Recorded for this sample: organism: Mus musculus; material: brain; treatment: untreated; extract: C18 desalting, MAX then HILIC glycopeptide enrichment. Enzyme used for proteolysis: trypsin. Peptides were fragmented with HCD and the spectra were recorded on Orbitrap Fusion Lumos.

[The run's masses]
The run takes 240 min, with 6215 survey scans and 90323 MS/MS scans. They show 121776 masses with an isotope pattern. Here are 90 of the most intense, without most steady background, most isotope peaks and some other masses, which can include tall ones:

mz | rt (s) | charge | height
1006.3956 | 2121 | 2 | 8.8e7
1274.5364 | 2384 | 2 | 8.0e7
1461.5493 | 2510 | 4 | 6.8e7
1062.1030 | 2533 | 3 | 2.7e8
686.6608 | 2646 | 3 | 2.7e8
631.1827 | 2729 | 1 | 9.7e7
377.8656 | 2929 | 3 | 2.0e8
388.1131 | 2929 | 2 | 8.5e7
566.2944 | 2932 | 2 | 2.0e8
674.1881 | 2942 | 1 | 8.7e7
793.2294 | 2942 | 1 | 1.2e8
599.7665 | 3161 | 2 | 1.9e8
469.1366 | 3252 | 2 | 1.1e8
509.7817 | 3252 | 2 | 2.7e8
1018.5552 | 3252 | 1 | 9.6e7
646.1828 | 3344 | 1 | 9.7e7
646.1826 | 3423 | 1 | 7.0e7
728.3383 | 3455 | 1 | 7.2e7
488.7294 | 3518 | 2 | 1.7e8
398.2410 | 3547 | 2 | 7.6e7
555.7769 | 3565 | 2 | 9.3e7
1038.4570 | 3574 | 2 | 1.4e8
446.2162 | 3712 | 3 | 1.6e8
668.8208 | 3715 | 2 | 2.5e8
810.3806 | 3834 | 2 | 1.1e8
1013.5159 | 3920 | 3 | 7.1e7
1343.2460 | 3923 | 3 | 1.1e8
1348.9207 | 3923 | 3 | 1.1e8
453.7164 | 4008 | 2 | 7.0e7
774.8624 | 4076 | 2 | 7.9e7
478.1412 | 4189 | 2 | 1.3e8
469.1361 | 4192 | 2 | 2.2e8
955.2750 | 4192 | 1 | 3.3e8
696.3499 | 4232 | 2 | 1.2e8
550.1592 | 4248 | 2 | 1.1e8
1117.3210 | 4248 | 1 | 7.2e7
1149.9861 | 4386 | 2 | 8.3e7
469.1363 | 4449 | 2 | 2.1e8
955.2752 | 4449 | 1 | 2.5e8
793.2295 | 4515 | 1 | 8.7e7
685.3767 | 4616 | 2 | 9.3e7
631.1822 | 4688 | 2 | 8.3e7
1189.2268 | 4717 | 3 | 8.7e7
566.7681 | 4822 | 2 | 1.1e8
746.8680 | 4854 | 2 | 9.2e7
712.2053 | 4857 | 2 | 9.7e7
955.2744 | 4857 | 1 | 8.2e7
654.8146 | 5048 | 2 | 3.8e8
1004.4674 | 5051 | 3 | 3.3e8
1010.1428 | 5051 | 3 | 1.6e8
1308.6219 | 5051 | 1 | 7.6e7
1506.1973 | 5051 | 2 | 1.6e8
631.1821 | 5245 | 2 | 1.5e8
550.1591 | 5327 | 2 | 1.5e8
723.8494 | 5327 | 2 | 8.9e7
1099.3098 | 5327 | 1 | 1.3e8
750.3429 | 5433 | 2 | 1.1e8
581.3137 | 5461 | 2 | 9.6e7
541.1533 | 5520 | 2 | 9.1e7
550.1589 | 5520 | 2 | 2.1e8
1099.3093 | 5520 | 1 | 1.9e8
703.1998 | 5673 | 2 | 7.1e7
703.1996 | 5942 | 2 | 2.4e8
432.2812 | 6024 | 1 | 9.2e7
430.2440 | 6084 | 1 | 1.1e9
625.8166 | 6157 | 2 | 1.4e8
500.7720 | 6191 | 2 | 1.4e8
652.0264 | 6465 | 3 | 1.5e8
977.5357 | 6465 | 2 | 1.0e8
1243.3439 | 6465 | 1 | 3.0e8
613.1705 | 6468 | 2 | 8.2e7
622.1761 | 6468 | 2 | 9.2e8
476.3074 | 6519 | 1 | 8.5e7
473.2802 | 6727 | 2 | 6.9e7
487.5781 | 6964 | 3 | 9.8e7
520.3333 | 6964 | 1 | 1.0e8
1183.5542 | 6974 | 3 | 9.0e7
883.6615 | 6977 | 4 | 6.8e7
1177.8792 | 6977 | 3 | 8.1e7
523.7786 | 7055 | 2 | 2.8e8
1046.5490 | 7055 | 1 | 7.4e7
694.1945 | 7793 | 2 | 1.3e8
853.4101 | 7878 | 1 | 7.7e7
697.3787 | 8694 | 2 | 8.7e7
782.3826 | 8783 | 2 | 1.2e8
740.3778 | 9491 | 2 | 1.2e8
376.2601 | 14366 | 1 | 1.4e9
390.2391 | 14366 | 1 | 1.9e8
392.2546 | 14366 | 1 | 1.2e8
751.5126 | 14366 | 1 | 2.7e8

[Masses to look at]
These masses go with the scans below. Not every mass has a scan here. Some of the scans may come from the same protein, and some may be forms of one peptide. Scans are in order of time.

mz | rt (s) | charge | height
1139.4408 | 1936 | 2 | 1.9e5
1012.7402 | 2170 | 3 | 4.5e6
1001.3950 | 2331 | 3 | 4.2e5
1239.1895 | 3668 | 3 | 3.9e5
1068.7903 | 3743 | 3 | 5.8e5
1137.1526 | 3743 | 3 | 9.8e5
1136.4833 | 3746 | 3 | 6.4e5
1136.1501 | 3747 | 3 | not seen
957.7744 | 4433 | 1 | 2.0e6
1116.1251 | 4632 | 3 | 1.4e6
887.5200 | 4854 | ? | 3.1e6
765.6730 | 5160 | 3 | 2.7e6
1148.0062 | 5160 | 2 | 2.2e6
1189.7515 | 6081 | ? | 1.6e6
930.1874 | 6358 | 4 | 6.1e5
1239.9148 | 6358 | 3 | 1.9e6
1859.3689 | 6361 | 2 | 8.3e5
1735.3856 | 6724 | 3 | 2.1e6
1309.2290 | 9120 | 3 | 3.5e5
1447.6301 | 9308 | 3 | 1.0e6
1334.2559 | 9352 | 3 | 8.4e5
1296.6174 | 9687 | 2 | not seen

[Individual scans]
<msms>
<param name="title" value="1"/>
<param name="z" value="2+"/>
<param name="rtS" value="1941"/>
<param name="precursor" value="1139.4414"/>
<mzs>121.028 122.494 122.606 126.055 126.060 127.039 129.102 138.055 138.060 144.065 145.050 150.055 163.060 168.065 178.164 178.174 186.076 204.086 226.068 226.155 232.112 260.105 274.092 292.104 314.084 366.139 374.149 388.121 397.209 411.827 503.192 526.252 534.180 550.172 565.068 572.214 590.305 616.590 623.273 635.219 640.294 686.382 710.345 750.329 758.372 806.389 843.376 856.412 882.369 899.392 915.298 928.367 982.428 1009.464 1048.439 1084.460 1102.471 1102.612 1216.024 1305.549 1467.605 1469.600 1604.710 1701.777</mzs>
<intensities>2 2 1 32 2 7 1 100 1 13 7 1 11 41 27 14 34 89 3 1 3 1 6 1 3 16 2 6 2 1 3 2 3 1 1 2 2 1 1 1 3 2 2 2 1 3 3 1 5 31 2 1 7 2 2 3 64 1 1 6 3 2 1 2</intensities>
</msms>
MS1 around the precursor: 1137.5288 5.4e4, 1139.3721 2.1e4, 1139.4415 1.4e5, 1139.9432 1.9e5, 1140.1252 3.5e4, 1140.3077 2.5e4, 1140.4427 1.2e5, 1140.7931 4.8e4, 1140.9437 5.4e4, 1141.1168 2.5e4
Candidate peptides:
1) C(+57.02)VNESYK, glycosylated (about 1378 Da of glycan, composition uncertain) (prob. 90%)
From: Palmitoyl-protein thioesterase 1 (Ppt1, O88531)
Fragment assignments: 138.055 is HexNAc fragment | 204.086 is HexNAc | 1102.471 is Y1 | 168.065 is HexNAc-2H2O | 186.076 is HexNAc-H2O | 899.392 is Y0 | 366.139 is HexHexNAc | 144.065 is HexNAc fragment | 1305.549 is Y2 | 640.294 is y5 | 503.192 is b4 | 1467.605 is Y3 | 232.112 is a2 | 397.209 is y3 | 572.214 is b5-H2O | 526.252 is y4 | 374.149 is b3 | 129.102 is y1-H2O | 260.105 is b2 | 623.273 is y5-NH3

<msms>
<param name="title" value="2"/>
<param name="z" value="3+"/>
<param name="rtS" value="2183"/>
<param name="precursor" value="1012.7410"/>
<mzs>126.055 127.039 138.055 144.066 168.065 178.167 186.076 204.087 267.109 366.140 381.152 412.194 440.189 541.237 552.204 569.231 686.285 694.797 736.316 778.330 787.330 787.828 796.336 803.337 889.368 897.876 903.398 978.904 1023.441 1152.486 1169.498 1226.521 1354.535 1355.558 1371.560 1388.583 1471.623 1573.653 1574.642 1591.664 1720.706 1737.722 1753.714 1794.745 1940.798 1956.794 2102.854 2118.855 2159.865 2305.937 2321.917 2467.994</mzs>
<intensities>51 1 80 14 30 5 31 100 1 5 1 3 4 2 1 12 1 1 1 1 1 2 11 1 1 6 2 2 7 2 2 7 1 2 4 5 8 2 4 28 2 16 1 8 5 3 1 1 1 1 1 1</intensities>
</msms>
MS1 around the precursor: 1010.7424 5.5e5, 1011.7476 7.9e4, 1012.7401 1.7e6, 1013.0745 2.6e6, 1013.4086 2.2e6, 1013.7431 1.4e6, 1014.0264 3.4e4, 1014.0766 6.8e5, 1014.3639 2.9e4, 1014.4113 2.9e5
Candidate peptides: no peptide assigned

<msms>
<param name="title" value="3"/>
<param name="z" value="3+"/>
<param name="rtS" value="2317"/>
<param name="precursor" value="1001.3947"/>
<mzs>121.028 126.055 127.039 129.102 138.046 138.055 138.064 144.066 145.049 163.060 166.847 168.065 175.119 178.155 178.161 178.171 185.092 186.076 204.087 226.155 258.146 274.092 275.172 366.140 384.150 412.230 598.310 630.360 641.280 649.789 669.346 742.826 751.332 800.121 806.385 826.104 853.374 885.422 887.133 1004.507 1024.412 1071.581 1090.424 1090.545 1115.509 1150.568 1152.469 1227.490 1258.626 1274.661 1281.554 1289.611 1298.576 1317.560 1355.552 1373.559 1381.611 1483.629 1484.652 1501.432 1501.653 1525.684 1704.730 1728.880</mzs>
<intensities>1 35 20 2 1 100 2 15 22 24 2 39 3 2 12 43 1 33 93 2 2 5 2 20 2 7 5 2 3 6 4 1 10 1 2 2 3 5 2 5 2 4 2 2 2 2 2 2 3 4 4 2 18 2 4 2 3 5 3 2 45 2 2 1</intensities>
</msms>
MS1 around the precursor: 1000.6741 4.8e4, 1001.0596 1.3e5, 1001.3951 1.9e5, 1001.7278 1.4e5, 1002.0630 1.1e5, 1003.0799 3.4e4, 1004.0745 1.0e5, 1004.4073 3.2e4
Candidate peptides:
1) SPNDSEAWHQK carrying about 1703 Da of N-glycan of unsettled composition, taking the precursor as the M+1 isotope peak (prob. 90%)
From: Pre-B-cell leukemia transcription factor-interacting protein 1 (Pbxip1, Q3TVI8)
Fragment assignments: 138.055 is HexNAc fragment | 204.087 is HexNAc | 1501.653 is Y1 | 168.065 is HexNAc-2H2O | 186.076 is HexNAc-H2O | 366.140 is HexHexNAc | 1298.576 is Y0 | 144.066 is HexNAc fragment | 751.332 is Y1^2 | 412.230 is y3 | 649.789 is Y0^2 | 885.422 is y7 | 598.310 is y4 | 669.346 is y5 | 1704.730 is Y2 | 129.102 is y1-H2O | 1152.469 is b10 | 258.146 is y2-NH3 | 275.172 is y2 | 1024.412 is b9 | 185.092 is b2

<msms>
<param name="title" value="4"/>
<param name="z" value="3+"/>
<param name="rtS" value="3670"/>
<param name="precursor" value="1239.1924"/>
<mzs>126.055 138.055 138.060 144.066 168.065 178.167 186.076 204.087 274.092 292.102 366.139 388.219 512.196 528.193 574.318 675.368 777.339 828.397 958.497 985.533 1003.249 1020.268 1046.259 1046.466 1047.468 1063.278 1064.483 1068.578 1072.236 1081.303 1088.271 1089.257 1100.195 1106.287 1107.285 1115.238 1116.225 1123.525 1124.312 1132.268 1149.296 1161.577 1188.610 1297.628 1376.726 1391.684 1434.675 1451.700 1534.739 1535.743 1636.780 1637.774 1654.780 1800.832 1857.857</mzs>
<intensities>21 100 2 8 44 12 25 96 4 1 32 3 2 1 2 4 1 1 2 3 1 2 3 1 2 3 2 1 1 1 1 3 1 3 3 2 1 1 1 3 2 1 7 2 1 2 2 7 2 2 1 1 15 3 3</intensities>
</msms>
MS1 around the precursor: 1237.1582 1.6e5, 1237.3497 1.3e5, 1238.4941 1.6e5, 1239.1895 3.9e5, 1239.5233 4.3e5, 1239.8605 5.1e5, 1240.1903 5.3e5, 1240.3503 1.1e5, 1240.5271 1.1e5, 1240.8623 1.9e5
Candidate peptides:
1) YTSDPNVTSVGPSK plus an N-glycan near 2264 Da; its composition is open (prob. 90%)
From: Plexin-B1 (Plxnb1, Q8CJH3)
Fragment assignments: 138.055 is HexNAc fragment | 204.087 is HexNAc | 168.065 is HexNAc-2H2O | 366.139 is HexHexNAc | 186.076 is HexNAc-H2O | 1654.780 is Y1 | 144.066 is HexNAc fragment | 1451.700 is Y0 | 675.368 is y7 | 388.219 is y4 | 985.533 is y10 | 1857.857 is Y2 | 1800.832 is Y1+Fuc | 574.318 is y6 | 512.196 is HexHexNAcFuc | 1064.483 is b10 | 1047.468 is b10-NH3 | 1046.466 is b10-H2O | 528.193 is Hex2HexNAc | 777.339 is b7

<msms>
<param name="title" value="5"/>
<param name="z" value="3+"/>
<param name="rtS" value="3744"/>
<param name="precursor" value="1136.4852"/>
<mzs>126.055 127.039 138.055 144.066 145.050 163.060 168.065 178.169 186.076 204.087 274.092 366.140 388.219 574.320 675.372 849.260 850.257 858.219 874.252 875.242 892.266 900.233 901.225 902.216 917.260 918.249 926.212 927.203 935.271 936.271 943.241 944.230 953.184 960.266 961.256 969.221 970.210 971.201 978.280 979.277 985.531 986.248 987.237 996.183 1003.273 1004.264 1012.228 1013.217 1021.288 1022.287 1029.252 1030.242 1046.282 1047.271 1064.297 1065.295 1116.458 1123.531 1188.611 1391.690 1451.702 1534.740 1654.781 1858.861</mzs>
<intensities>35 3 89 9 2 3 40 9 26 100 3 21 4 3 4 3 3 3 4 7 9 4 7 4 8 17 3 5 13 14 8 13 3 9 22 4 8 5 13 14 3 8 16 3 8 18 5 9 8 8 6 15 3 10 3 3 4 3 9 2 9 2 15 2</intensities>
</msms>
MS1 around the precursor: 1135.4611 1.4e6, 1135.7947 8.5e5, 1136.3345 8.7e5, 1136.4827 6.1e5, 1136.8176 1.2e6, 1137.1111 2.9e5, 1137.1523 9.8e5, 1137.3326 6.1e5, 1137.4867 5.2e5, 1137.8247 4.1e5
Candidate peptides:
1) YTSDPNVTSVGPSK with an N-glycan of about 1956 Da, composition not settled (prob. 90%)
From: Plexin-B1 (Plxnb1, Q8CJH3)
Fragment assignments: 204.087 is HexNAc | 138.055 is HexNAc fragment | 168.065 is HexNAc-2H2O | 186.076 is HexNAc-H2O | 366.140 is HexHexNAc | 1654.781 is Y1 | 144.066 is HexNAc fragment | 1451.702 is Y0 | 675.372 is y7 | 388.219 is y4 | 985.531 is y10 | 574.320 is y6

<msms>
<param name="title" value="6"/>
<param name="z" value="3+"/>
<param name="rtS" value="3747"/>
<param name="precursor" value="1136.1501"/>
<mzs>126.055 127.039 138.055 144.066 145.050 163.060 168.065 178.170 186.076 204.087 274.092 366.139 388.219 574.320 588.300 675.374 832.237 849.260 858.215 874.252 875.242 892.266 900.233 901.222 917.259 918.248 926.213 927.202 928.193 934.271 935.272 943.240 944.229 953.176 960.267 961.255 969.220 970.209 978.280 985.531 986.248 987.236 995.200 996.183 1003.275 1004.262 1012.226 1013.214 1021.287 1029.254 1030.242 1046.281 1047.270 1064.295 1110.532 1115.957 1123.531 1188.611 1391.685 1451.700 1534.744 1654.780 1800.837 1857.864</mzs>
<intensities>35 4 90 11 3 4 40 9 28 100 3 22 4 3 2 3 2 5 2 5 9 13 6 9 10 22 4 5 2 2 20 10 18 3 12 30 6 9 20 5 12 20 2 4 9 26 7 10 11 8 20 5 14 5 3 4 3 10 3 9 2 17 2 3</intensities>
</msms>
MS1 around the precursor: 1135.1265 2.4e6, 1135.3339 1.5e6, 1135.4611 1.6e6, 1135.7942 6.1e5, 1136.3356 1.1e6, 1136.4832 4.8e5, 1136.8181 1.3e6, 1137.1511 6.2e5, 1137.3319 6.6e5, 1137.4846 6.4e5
Candidate peptides:
1) YTSDPNVTSVGPSK, glycosylated (about 1955 Da of glycan, composition uncertain) (prob. 90%)
From: Plexin-B1 (Plxnb1, Q8CJH3)
Fragment assignments: 204.087 is HexNAc | 138.055 is HexNAc fragment | 168.065 is HexNAc-2H2O | 186.076 is HexNAc-H2O | 366.139 is HexHexNAc | 1654.780 is Y1 | 144.066 is HexNAc fragment | 1451.700 is Y0 | 985.531 is y10 | 388.219 is y4 | 274.092 is NeuAc-H2O | 675.374 is y7 | 574.320 is y6 | 1857.864 is Y2

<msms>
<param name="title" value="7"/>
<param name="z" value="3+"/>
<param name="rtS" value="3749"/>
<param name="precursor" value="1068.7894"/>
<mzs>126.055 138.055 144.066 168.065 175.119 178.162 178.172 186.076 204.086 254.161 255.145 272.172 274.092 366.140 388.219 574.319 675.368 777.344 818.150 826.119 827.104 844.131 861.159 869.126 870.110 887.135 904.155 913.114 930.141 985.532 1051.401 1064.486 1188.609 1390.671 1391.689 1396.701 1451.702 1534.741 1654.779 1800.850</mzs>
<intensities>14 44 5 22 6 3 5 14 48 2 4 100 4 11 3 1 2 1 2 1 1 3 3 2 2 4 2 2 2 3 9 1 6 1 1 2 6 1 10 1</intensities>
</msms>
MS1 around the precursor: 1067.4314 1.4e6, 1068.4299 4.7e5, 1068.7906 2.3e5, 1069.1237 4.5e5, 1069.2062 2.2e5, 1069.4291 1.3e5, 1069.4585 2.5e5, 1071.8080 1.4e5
Candidate peptides:
1) YTSDPNVTSVGPSK carrying about 1753 Da of N-glycan of unsettled composition (prob. 90%)
From: Plexin-B1 (Plxnb1, Q8CJH3)
Fragment assignments: 204.086 is HexNAc | 138.055 is HexNAc fragment | 168.065 is HexNAc-2H2O | 186.076 is HexNAc-H2O | 366.140 is HexHexNAc | 1654.779 is Y1 | 1451.702 is Y0 | 144.066 is HexNAc fragment | 985.532 is y10 | 388.219 is y4 | 675.368 is y7 | 574.319 is y6 | 777.344 is b7 | 1800.850 is Y1+Fuc | 1064.486 is b10

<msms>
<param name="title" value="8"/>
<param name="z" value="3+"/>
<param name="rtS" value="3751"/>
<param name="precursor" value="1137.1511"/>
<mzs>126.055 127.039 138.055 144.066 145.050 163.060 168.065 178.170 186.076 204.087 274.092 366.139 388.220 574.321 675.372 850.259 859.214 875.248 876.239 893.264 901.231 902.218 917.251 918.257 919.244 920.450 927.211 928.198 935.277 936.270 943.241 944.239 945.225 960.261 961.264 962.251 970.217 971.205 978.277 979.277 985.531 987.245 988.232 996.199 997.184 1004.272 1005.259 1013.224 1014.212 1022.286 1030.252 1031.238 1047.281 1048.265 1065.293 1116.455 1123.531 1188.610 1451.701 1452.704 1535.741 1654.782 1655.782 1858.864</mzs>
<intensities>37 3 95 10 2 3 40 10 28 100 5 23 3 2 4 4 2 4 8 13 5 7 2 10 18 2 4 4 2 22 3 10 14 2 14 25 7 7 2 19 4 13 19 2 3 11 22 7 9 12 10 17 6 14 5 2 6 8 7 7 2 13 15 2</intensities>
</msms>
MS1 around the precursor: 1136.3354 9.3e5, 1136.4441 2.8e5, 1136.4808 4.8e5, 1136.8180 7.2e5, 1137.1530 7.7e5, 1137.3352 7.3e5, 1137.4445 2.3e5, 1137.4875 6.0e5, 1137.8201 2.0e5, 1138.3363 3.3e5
Candidate peptides:
1) YTSDPNVTSVGPSK with an N-glycan of about 1956 Da, composition not settled, taking the precursor as the M+2 isotope peak (prob. 90%)
From: Plexin-B1 (Plxnb1, Q8CJH3)
Fragment assignments: 204.087 is HexNAc | 138.055 is HexNAc fragment | 168.065 is HexNAc-2H2O | 186.076 is HexNAc-H2O | 366.139 is HexHexNAc | 1655.782 is Y1+i | 1654.782 is Y1 | 144.066 is HexNAc fragment | 1452.704 is Y0+i | 1451.701 is Y0 | 675.372 is y7 | 985.531 is y10 | 388.220 is y4 | 574.321 is y6

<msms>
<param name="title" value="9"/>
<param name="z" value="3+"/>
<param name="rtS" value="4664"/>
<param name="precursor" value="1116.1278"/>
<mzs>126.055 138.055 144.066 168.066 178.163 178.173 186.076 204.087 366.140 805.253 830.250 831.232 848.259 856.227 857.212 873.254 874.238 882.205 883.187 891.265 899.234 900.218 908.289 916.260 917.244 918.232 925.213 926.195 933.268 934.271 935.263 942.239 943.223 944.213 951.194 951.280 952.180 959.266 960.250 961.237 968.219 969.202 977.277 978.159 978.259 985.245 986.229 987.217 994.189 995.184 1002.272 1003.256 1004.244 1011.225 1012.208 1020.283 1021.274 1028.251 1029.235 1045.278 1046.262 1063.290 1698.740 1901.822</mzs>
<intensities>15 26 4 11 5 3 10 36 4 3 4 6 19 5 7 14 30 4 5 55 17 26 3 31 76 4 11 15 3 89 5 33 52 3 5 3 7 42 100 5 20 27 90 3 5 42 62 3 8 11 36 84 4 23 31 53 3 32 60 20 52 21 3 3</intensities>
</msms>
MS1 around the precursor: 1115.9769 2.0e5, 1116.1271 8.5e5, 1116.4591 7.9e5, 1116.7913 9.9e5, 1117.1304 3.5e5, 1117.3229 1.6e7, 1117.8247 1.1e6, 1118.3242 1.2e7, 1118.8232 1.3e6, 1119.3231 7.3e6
Candidate peptides: no reliable match

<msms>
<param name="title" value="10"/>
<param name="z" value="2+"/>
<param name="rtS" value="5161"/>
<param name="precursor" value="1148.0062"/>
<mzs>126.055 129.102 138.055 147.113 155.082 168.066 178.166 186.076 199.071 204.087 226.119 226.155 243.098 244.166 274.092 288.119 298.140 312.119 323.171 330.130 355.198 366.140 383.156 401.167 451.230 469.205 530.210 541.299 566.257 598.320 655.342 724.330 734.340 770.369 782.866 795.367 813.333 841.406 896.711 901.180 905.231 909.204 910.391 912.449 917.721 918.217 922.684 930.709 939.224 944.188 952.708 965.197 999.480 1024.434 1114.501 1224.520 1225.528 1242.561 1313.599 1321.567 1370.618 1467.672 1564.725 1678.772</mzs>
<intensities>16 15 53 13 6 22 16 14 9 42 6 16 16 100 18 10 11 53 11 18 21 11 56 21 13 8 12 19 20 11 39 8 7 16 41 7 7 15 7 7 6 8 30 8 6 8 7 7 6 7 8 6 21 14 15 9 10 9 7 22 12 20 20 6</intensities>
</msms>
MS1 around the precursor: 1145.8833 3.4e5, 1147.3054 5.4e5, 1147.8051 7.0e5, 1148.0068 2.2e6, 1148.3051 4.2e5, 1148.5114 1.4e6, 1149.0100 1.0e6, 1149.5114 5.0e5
Candidate peptides:
1) (+42.01)-AESAESGGPPGAQDSAADGGPAEPK (prob. 99%)
From: Ubiquilin-1 (Ubqln1, Q8R317)
Fragment assignments: 244.166 is y2 | 383.156 is b4-H2O | 312.119 is b3-H2O | 782.866 is y17^2 | 655.342 is y7 | 401.167 is b4 | 355.198 is y3-H2O | 999.480 is y11 | 1564.725 is y17 | 566.257 is PPGAQD internal | 1467.672 is y16 | 541.299 is y5 | 330.130 is b3 | 770.369 is y8 | 243.098 is b2 | 226.155 is y2-H2O | 1114.501 is y12 | 129.102 is y1-H2O | 841.406 is y9 | 451.230 is PPGAQ internal | 147.113 is y1 | 530.210 is b5 | 1370.618 is y15 | 298.140 is PAE internal | 323.171 is PPGA internal | 598.320 is y6 | 1225.528 is y13-NH3 | 288.119 is ESA internal | 1242.561 is y13 | 912.449 is y10 | 469.205 is PGAQD internal | 1313.599 is y14 | 734.340 is y16^2 | 1678.772 is y19 | 226.119 is PGA internal | 155.082 is GP internal

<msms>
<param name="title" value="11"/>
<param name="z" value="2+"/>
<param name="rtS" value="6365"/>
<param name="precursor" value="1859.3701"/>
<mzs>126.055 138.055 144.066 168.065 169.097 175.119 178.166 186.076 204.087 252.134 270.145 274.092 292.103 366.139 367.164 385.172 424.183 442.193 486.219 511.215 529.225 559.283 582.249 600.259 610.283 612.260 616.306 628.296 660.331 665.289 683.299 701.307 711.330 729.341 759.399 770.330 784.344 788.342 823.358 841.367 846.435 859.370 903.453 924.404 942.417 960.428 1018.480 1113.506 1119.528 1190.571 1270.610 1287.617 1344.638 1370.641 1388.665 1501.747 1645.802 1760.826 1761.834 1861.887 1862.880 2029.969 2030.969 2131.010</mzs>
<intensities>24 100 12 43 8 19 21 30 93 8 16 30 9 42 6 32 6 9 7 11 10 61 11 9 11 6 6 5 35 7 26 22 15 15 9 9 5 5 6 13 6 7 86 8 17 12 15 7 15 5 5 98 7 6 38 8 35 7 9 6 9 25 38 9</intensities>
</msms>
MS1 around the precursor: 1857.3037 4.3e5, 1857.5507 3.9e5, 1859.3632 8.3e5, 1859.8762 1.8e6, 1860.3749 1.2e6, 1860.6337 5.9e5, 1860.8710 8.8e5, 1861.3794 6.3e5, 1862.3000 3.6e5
Candidate peptides:
1) SATPATDGSATPATDGSVTPATDGSITPATDGSVTPATDR (prob. 99%)
From: CaM kinase-like vesicle-associated protein (Camkv, Q3UHL1)
Fragment assignments: 1287.617 is y13 | 903.453 is y9 | 559.283 is y5 | 2030.969 is y21+i | 1388.665 is y14 | 1645.802 is y17 | 660.331 is y6 | 385.172 is PATD internal | 683.299 is b8-H2O | 2029.969 is y21 | 701.307 is b8 | 175.119 is y1 | 942.417 is b11-H2O | 270.145 is ATP internal | 1018.480 is y10 | 1119.528 is y11 | 841.367 is b10-H2O | 960.428 is b11 | 529.225 is PATDGS internal | 759.399 is y7 | 442.193 is PATDG internal | 1862.880 is y19+i | 2131.010 is y22 | 1761.834 is y18+i | 770.330 is b9-H2O | 252.134 is ATP-H2O internal | 169.097 is PA internal | 1501.747 is y15 | 1760.826 is y18 | 1861.887 is y19 | 846.435 is y8 | 788.342 is b9 | 1190.571 is y12

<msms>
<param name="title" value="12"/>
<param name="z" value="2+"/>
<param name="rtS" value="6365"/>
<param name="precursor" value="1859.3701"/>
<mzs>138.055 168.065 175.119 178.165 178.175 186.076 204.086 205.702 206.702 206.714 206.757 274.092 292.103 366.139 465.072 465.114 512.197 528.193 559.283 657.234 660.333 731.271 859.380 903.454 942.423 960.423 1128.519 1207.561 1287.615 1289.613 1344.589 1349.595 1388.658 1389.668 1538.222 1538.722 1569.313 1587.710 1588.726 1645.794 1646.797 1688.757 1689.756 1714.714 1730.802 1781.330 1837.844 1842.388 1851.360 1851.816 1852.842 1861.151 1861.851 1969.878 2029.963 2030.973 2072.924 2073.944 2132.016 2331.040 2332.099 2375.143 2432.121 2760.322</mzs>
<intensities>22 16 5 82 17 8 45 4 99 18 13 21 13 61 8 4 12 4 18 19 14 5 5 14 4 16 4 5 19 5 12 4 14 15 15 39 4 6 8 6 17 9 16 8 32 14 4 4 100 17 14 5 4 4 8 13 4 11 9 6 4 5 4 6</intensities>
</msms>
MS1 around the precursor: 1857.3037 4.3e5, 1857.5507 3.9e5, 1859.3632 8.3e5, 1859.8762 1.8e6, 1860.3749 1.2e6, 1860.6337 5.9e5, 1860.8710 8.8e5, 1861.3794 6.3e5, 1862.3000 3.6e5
Same precursor as scan 11 and at about the same time. Shared peaks include that scan's y5, y6, y9, y13, y14, y17, y19 and y21.
Candidate peptides:
1) SATPATDGSATPATDGSVTPATDGSITPATDGSVTPATDR (prob. 90%)
From: CaM kinase-like vesicle-associated protein (Camkv, Q3UHL1)
Fragment assignments: 1287.615 is y13 | 559.283 is y5 | 960.423 is b11 | 1689.756 is b19+i | 1389.668 is y14+i | 903.454 is y9 | 660.333 is y6 | 1388.658 is y14 | 2030.973 is y21+i | 1344.589 is b15 | 1688.757 is b19 | 2029.963 is y21 | 1588.726 is b18+i | 1587.710 is b18 | 1645.794 is y17 | 175.119 is y1 | 859.380 is b10 | 2072.924 is b23 | 1861.851 is y19 | 1128.519 is b13 | 942.423 is b11-H2O

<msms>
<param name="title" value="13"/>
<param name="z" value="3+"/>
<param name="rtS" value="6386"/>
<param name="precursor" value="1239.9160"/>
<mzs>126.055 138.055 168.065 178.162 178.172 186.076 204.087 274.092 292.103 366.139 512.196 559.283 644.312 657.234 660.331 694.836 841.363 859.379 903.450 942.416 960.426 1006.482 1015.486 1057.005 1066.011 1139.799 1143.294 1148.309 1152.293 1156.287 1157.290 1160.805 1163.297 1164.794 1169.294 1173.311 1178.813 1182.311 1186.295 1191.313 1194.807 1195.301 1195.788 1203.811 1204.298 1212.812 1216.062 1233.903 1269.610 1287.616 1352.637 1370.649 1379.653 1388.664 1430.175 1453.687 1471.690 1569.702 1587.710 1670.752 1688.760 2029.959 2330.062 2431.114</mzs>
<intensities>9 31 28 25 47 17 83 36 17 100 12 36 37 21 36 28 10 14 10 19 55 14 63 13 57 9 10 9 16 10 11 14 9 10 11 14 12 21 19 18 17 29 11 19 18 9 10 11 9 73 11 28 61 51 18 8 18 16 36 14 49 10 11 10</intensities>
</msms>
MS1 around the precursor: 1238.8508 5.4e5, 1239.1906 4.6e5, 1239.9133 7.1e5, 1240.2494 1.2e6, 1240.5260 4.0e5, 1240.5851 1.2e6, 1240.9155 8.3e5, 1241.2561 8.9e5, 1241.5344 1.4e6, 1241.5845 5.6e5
Same neutral mass as scan 11, in a different charge state and at about the same time. Recurring here: scan 11's b11, y5, y6, y9, y13, y14 and y21.
Candidate peptides:
1) SATPATDGSATPATDGSVTPATDGSITPATDGSVTPATDR (prob. 60%)
From: CaM kinase-like vesicle-associated protein (Camkv, Q3UHL1), if the peptide is right
Fragment assignments: 1287.616 is y13 | 1015.486 is y21^2 | 1379.653 is y29^2 | 1066.011 is y22^2 | 960.426 is b11 | 1388.664 is y14 | 1688.760 is b19 | 644.312 is y13^2 | 660.331 is y6 | 1587.710 is b18 | 559.283 is y5 | 1370.649 is y14-H2O | 694.836 is y14^2 | 942.416 is b11-H2O | 1430.175 is y30^2 | 1569.702 is b18-H2O | 1670.752 is b19-H2O | 859.379 is b10 | 1006.482 is y21-H2O^2 | 1057.005 is y22-H2O^2 | 1233.903 is precursor-H2O^3 | 2330.062 is b26 | 841.363 is b10-H2O | 2431.114 is b27 | 903.450 is y9 | 2029.959 is y21 | 1269.610 is y13-H2O

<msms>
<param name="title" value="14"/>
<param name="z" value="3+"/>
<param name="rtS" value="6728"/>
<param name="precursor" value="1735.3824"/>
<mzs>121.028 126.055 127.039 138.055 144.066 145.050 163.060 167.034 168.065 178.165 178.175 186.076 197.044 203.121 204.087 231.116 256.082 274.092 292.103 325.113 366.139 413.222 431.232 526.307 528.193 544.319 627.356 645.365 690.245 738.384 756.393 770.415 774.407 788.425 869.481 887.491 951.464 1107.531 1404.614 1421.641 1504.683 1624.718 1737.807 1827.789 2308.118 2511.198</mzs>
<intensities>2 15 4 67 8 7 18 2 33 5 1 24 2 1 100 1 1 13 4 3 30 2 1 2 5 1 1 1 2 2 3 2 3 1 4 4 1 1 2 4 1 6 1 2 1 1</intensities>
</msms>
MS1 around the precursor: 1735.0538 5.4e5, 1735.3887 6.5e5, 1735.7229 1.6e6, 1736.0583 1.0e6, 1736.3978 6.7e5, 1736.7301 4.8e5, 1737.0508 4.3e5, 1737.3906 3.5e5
Candidate peptides:
1) MVVTLTELPSGN(+3097.09)DTSGLENK selected as M+2 (prob. 90%)
From: Glutamate receptor 2 (Gria2, P23819)
Fragment assignments: 204.087 is HexNAc | 138.055 is HexNAc fragment | 168.065 is HexNAc-2H2O | 366.139 is HexHexNAc | 186.076 is HexNAc-H2O | 274.092 is NeuAc-H2O | 144.066 is HexNAc fragment | 528.193 is Hex2HexNAc | 292.103 is NeuAc | 887.491 is b8 | 869.481 is b8-H2O | 756.393 is b7-H2O | 774.407 is b7 | 526.307 is b5-H2O | 413.222 is b4-H2O | 2511.198 is Y2 | 231.116 is b2 | 627.356 is b6-H2O | 431.232 is b4 | 2308.118 is Y1 | 645.365 is b6 | 544.319 is b5 | 203.121 is a2

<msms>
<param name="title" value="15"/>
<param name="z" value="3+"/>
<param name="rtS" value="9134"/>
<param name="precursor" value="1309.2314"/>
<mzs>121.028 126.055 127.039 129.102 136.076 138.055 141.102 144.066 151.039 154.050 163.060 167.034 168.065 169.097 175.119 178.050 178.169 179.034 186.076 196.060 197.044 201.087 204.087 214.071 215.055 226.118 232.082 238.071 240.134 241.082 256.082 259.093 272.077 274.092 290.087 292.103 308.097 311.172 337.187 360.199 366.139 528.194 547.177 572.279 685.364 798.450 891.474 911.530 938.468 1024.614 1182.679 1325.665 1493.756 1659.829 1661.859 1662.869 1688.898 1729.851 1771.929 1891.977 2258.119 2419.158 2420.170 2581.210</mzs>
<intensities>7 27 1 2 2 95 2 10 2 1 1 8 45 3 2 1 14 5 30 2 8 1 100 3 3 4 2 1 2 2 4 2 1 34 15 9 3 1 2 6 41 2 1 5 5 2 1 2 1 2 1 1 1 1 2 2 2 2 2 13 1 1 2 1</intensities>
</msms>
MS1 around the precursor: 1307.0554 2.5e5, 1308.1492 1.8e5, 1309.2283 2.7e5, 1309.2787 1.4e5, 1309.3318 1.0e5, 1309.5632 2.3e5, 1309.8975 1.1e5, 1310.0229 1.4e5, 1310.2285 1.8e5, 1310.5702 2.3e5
Candidate peptides:
1) YTGNASALLILPDQGR with an N-glycan of about 2237 Da, composition not settled (prob. 90%)
From: Serine protease inhibitor A3K (Serpina3k, P07759)
Fragment assignments: 204.087 is HexNAc | 138.055 is HexNAc fragment | 168.065 is HexNAc-2H2O | 366.139 is HexHexNAc | 186.076 is HexNAc-H2O | 290.087 is NeuGc-H2O | 1891.977 is Y1 | 144.066 is HexNAc fragment | 360.199 is y3 | 572.279 is y5 | 685.364 is y6 | 308.097 is NeuGc | 911.530 is y8 | 136.076 is Y immonium | 2420.170 is Y4+i | 798.450 is y7 | 528.194 is Hex2HexNAc | 175.119 is y1 | 1688.898 is Y0 | 1024.614 is y9 | 2419.158 is Y4 | 1182.679 is y11 | 2581.210 is Y5

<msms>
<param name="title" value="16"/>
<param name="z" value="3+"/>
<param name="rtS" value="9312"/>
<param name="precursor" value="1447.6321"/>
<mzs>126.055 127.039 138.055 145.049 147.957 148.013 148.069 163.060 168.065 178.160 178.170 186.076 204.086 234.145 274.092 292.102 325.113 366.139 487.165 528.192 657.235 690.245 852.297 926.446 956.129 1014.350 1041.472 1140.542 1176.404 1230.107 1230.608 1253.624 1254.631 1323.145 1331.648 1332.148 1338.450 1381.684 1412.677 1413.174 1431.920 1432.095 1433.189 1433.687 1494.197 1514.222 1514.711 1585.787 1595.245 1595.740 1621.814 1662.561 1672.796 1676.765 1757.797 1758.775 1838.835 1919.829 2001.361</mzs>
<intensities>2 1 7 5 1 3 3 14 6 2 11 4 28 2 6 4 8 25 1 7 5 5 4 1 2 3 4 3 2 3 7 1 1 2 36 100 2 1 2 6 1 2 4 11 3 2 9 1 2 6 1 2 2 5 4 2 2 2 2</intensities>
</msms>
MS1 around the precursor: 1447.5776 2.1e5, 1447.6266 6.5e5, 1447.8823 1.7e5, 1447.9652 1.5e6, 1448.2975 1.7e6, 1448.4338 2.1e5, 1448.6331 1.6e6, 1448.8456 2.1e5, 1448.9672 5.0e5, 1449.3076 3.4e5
Candidate peptides:
1) IQFGGANVSGFQIVDYDDSLVSK with an N-glycan of about 1882 Da, composition not settled (prob. 90%)
From: Glutamate receptor 2 (Gria2, P23819)
Fragment assignments: 1332.148 is Y1^2+i | 1331.648 is Y1^2 | 204.086 is HexNAc | 366.139 is HexHexNAc | 1433.687 is Y2^2+i | 1230.608 is Y0^2+i | 528.192 is Hex2HexNAc | 138.055 is HexNAc fragment | 1595.740 is Y4^2+i | 168.065 is HexNAc-2H2O | 274.092 is NeuAc-H2O | 657.235 is HexHexNAcNeuAc | 1433.189 is Y2^2 | 186.076 is HexNAc-H2O | 292.102 is NeuAc | 1041.472 is y9 | 1230.107 is Y0^2 | 1140.542 is y10 | 234.145 is y2 | 1595.245 is Y4^2 | 1514.222 is Y3^2 | 1672.796 is y15 | 1254.631 is y11+i | 926.446 is y8 | 1253.624 is y11 | 1585.787 is y14 | 1381.684 is y12

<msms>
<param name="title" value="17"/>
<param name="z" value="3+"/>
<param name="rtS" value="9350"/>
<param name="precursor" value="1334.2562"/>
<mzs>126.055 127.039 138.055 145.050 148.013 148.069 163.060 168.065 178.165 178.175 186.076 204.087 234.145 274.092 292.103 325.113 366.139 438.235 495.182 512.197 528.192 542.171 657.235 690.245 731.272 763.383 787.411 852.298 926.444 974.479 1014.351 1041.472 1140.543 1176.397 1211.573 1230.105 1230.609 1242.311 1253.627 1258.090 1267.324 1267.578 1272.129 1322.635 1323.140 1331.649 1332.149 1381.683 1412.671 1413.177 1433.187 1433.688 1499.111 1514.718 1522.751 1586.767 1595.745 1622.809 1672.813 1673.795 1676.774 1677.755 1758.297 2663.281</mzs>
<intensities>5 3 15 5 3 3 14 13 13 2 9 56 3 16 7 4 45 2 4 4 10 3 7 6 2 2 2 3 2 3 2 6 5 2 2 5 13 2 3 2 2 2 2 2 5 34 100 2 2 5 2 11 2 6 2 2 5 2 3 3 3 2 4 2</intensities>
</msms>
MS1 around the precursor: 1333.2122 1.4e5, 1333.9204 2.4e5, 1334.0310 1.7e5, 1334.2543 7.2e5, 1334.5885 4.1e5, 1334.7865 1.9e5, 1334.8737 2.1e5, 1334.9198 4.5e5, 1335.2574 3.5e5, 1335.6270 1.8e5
Candidate peptides:
1) IQFGGANVSGFQIVDYDDSLVSK with an N-glycan of about 1541 Da, composition not settled, taking the precursor as the M+1 isotope peak (prob. 90%)
From: Glutamate receptor 2 (Gria2, P23819)
Fragment assignments: 1332.149 is Y1^2+i | 204.087 is HexNAc | 366.139 is HexHexNAc | 1331.649 is Y1^2 | 138.055 is HexNAc fragment | 1230.609 is Y0^2+i | 168.065 is HexNAc-2H2O | 528.192 is Hex2HexNAc | 186.076 is HexNAc-H2O | 1041.472 is y9 | 1140.543 is y10 | 1230.105 is Y0^2 | 1253.627 is y11 | 1672.813 is y15 | 234.145 is y2 | 1433.187 is Y2^2 | 926.444 is y8 | 763.383 is y7 | 1381.683 is y12 | 787.411 is b8

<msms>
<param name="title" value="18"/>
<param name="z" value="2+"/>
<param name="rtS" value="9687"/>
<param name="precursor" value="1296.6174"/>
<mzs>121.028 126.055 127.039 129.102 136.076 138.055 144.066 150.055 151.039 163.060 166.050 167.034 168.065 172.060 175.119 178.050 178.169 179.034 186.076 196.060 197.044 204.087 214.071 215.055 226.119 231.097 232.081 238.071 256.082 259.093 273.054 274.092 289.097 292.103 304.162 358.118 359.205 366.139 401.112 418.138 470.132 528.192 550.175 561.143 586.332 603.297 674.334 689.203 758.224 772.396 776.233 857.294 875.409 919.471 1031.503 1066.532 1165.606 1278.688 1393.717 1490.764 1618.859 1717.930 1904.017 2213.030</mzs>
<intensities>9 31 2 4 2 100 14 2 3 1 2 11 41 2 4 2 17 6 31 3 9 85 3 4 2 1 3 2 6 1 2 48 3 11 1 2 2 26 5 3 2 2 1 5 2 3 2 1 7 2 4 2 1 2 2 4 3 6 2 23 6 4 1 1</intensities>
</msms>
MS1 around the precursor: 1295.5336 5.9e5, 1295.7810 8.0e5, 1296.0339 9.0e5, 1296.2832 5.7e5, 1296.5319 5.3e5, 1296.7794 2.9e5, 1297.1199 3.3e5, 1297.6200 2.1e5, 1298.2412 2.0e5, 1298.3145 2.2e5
Candidate peptides:
1) C(+39.99)EQC(+57.02)QSVVKPDIVFFGENLPSR (prob. 40%)
From: NAD-dependent protein deacetylase sirtuin-2 (Sirt2, Q8VDQ8), if the peptide is right
Fragment assignments: 1490.764 is y13 | 758.224 is b6-H2O | 1618.859 is y14 | 1278.688 is y11 | 401.112 is b3 | 561.143 is b4 | 1717.930 is y15 | 776.233 is b6 | 1066.532 is y9 | 175.119 is y1 | 1165.606 is y10 | 919.471 is y8 | 586.332 is y5 | 359.205 is y3 | 772.396 is y7 | 857.294 is b7-H2O | 273.054 is b2 | 1393.717 is y12 | 1904.017 is y17 | 689.203 is b5

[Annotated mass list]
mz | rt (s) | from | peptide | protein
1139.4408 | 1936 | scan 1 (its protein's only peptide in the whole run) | C(+57.02)VNESYK carrying about 1378 Da of N-glycan of unsettled composition | Ppt1 (rests on one peptide)
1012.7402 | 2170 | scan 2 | unassigned | -
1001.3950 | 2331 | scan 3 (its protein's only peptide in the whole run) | SPNDSEAWHQK with an N-glycan of about 1703 Da, composition not settled, taking the precursor as the M+1 isotope peak | Pbxip1 (rests on one peptide)
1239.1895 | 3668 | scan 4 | YTSDPNVTSVGPSK carrying about 2264 Da of N-glycan of unsettled composition | Plxnb1
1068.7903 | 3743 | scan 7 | YTSDPNVTSVGPSK carrying about 1753 Da of N-glycan of unsettled composition | Plxnb1
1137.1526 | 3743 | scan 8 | YTSDPNVTSVGPSK carrying about 1956 Da of N-glycan of unsettled composition, taking the precursor as the M+2 isotope peak | Plxnb1
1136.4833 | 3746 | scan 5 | YTSDPNVTSVGPSK with an N-glycan of about 1956 Da, composition not settled | Plxnb1
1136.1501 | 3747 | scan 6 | YTSDPNVTSVGPSK carrying about 1955 Da of N-glycan of unsettled composition | Plxnb1
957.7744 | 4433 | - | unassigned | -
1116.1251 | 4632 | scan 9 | unassigned | -
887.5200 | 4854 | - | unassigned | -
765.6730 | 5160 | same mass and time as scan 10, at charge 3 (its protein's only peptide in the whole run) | (+42.01)-AESAESGGPPGAQDSAADGGPAEPK | Ubqln1 (rests on one peptide)
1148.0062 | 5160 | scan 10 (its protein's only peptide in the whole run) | (+42.01)-AESAESGGPPGAQDSAADGGPAEPK | Ubqln1 (rests on one peptide)
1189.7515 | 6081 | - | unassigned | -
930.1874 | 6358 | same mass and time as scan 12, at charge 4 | SATPATDGSATPATDGSVTPATDGSITPATDGSVTPATDR | Camkv
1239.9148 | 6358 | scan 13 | SATPATDGSATPATDGSVTPATDGSITPATDGSVTPATDR (uncertain) | Camkv, if the peptide is right
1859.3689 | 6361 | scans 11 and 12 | SATPATDGSATPATDGSVTPATDGSITPATDGSVTPATDR | Camkv
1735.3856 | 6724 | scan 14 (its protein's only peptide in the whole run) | MVVTLTELPSGN(+3097.09)DTSGLENK selected as M+2 | Gria2 (rests on one peptide)
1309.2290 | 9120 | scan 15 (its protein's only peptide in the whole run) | YTGNASALLILPDQGR carrying about 2237 Da of N-glycan of unsettled composition | Serpina3k (rests on one peptide)
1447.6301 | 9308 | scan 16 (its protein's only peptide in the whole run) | IQFGGANVSGFQIVDYDDSLVSK, glycosylated (about 1882 Da of glycan, composition uncertain) | Gria2 (rests on one peptide)
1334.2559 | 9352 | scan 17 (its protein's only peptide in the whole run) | IQFGGANVSGFQIVDYDDSLVSK, glycosylated (about 1541 Da of glycan, composition uncertain), taking the precursor as the M+1 isotope peak | Gria2 (rests on one peptide)
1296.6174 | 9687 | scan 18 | C(+39.99)EQC(+57.02)QSVVKPDIVFFGENLPSR (only a guess) | Sirt2, if the peptide is right

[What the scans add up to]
- Scans 14, 16 and 17: 2 peptides of Glutamate receptor 2 (Gria2, P23819). These scans cover residues 250-272 and 395-414 of its 883 residues.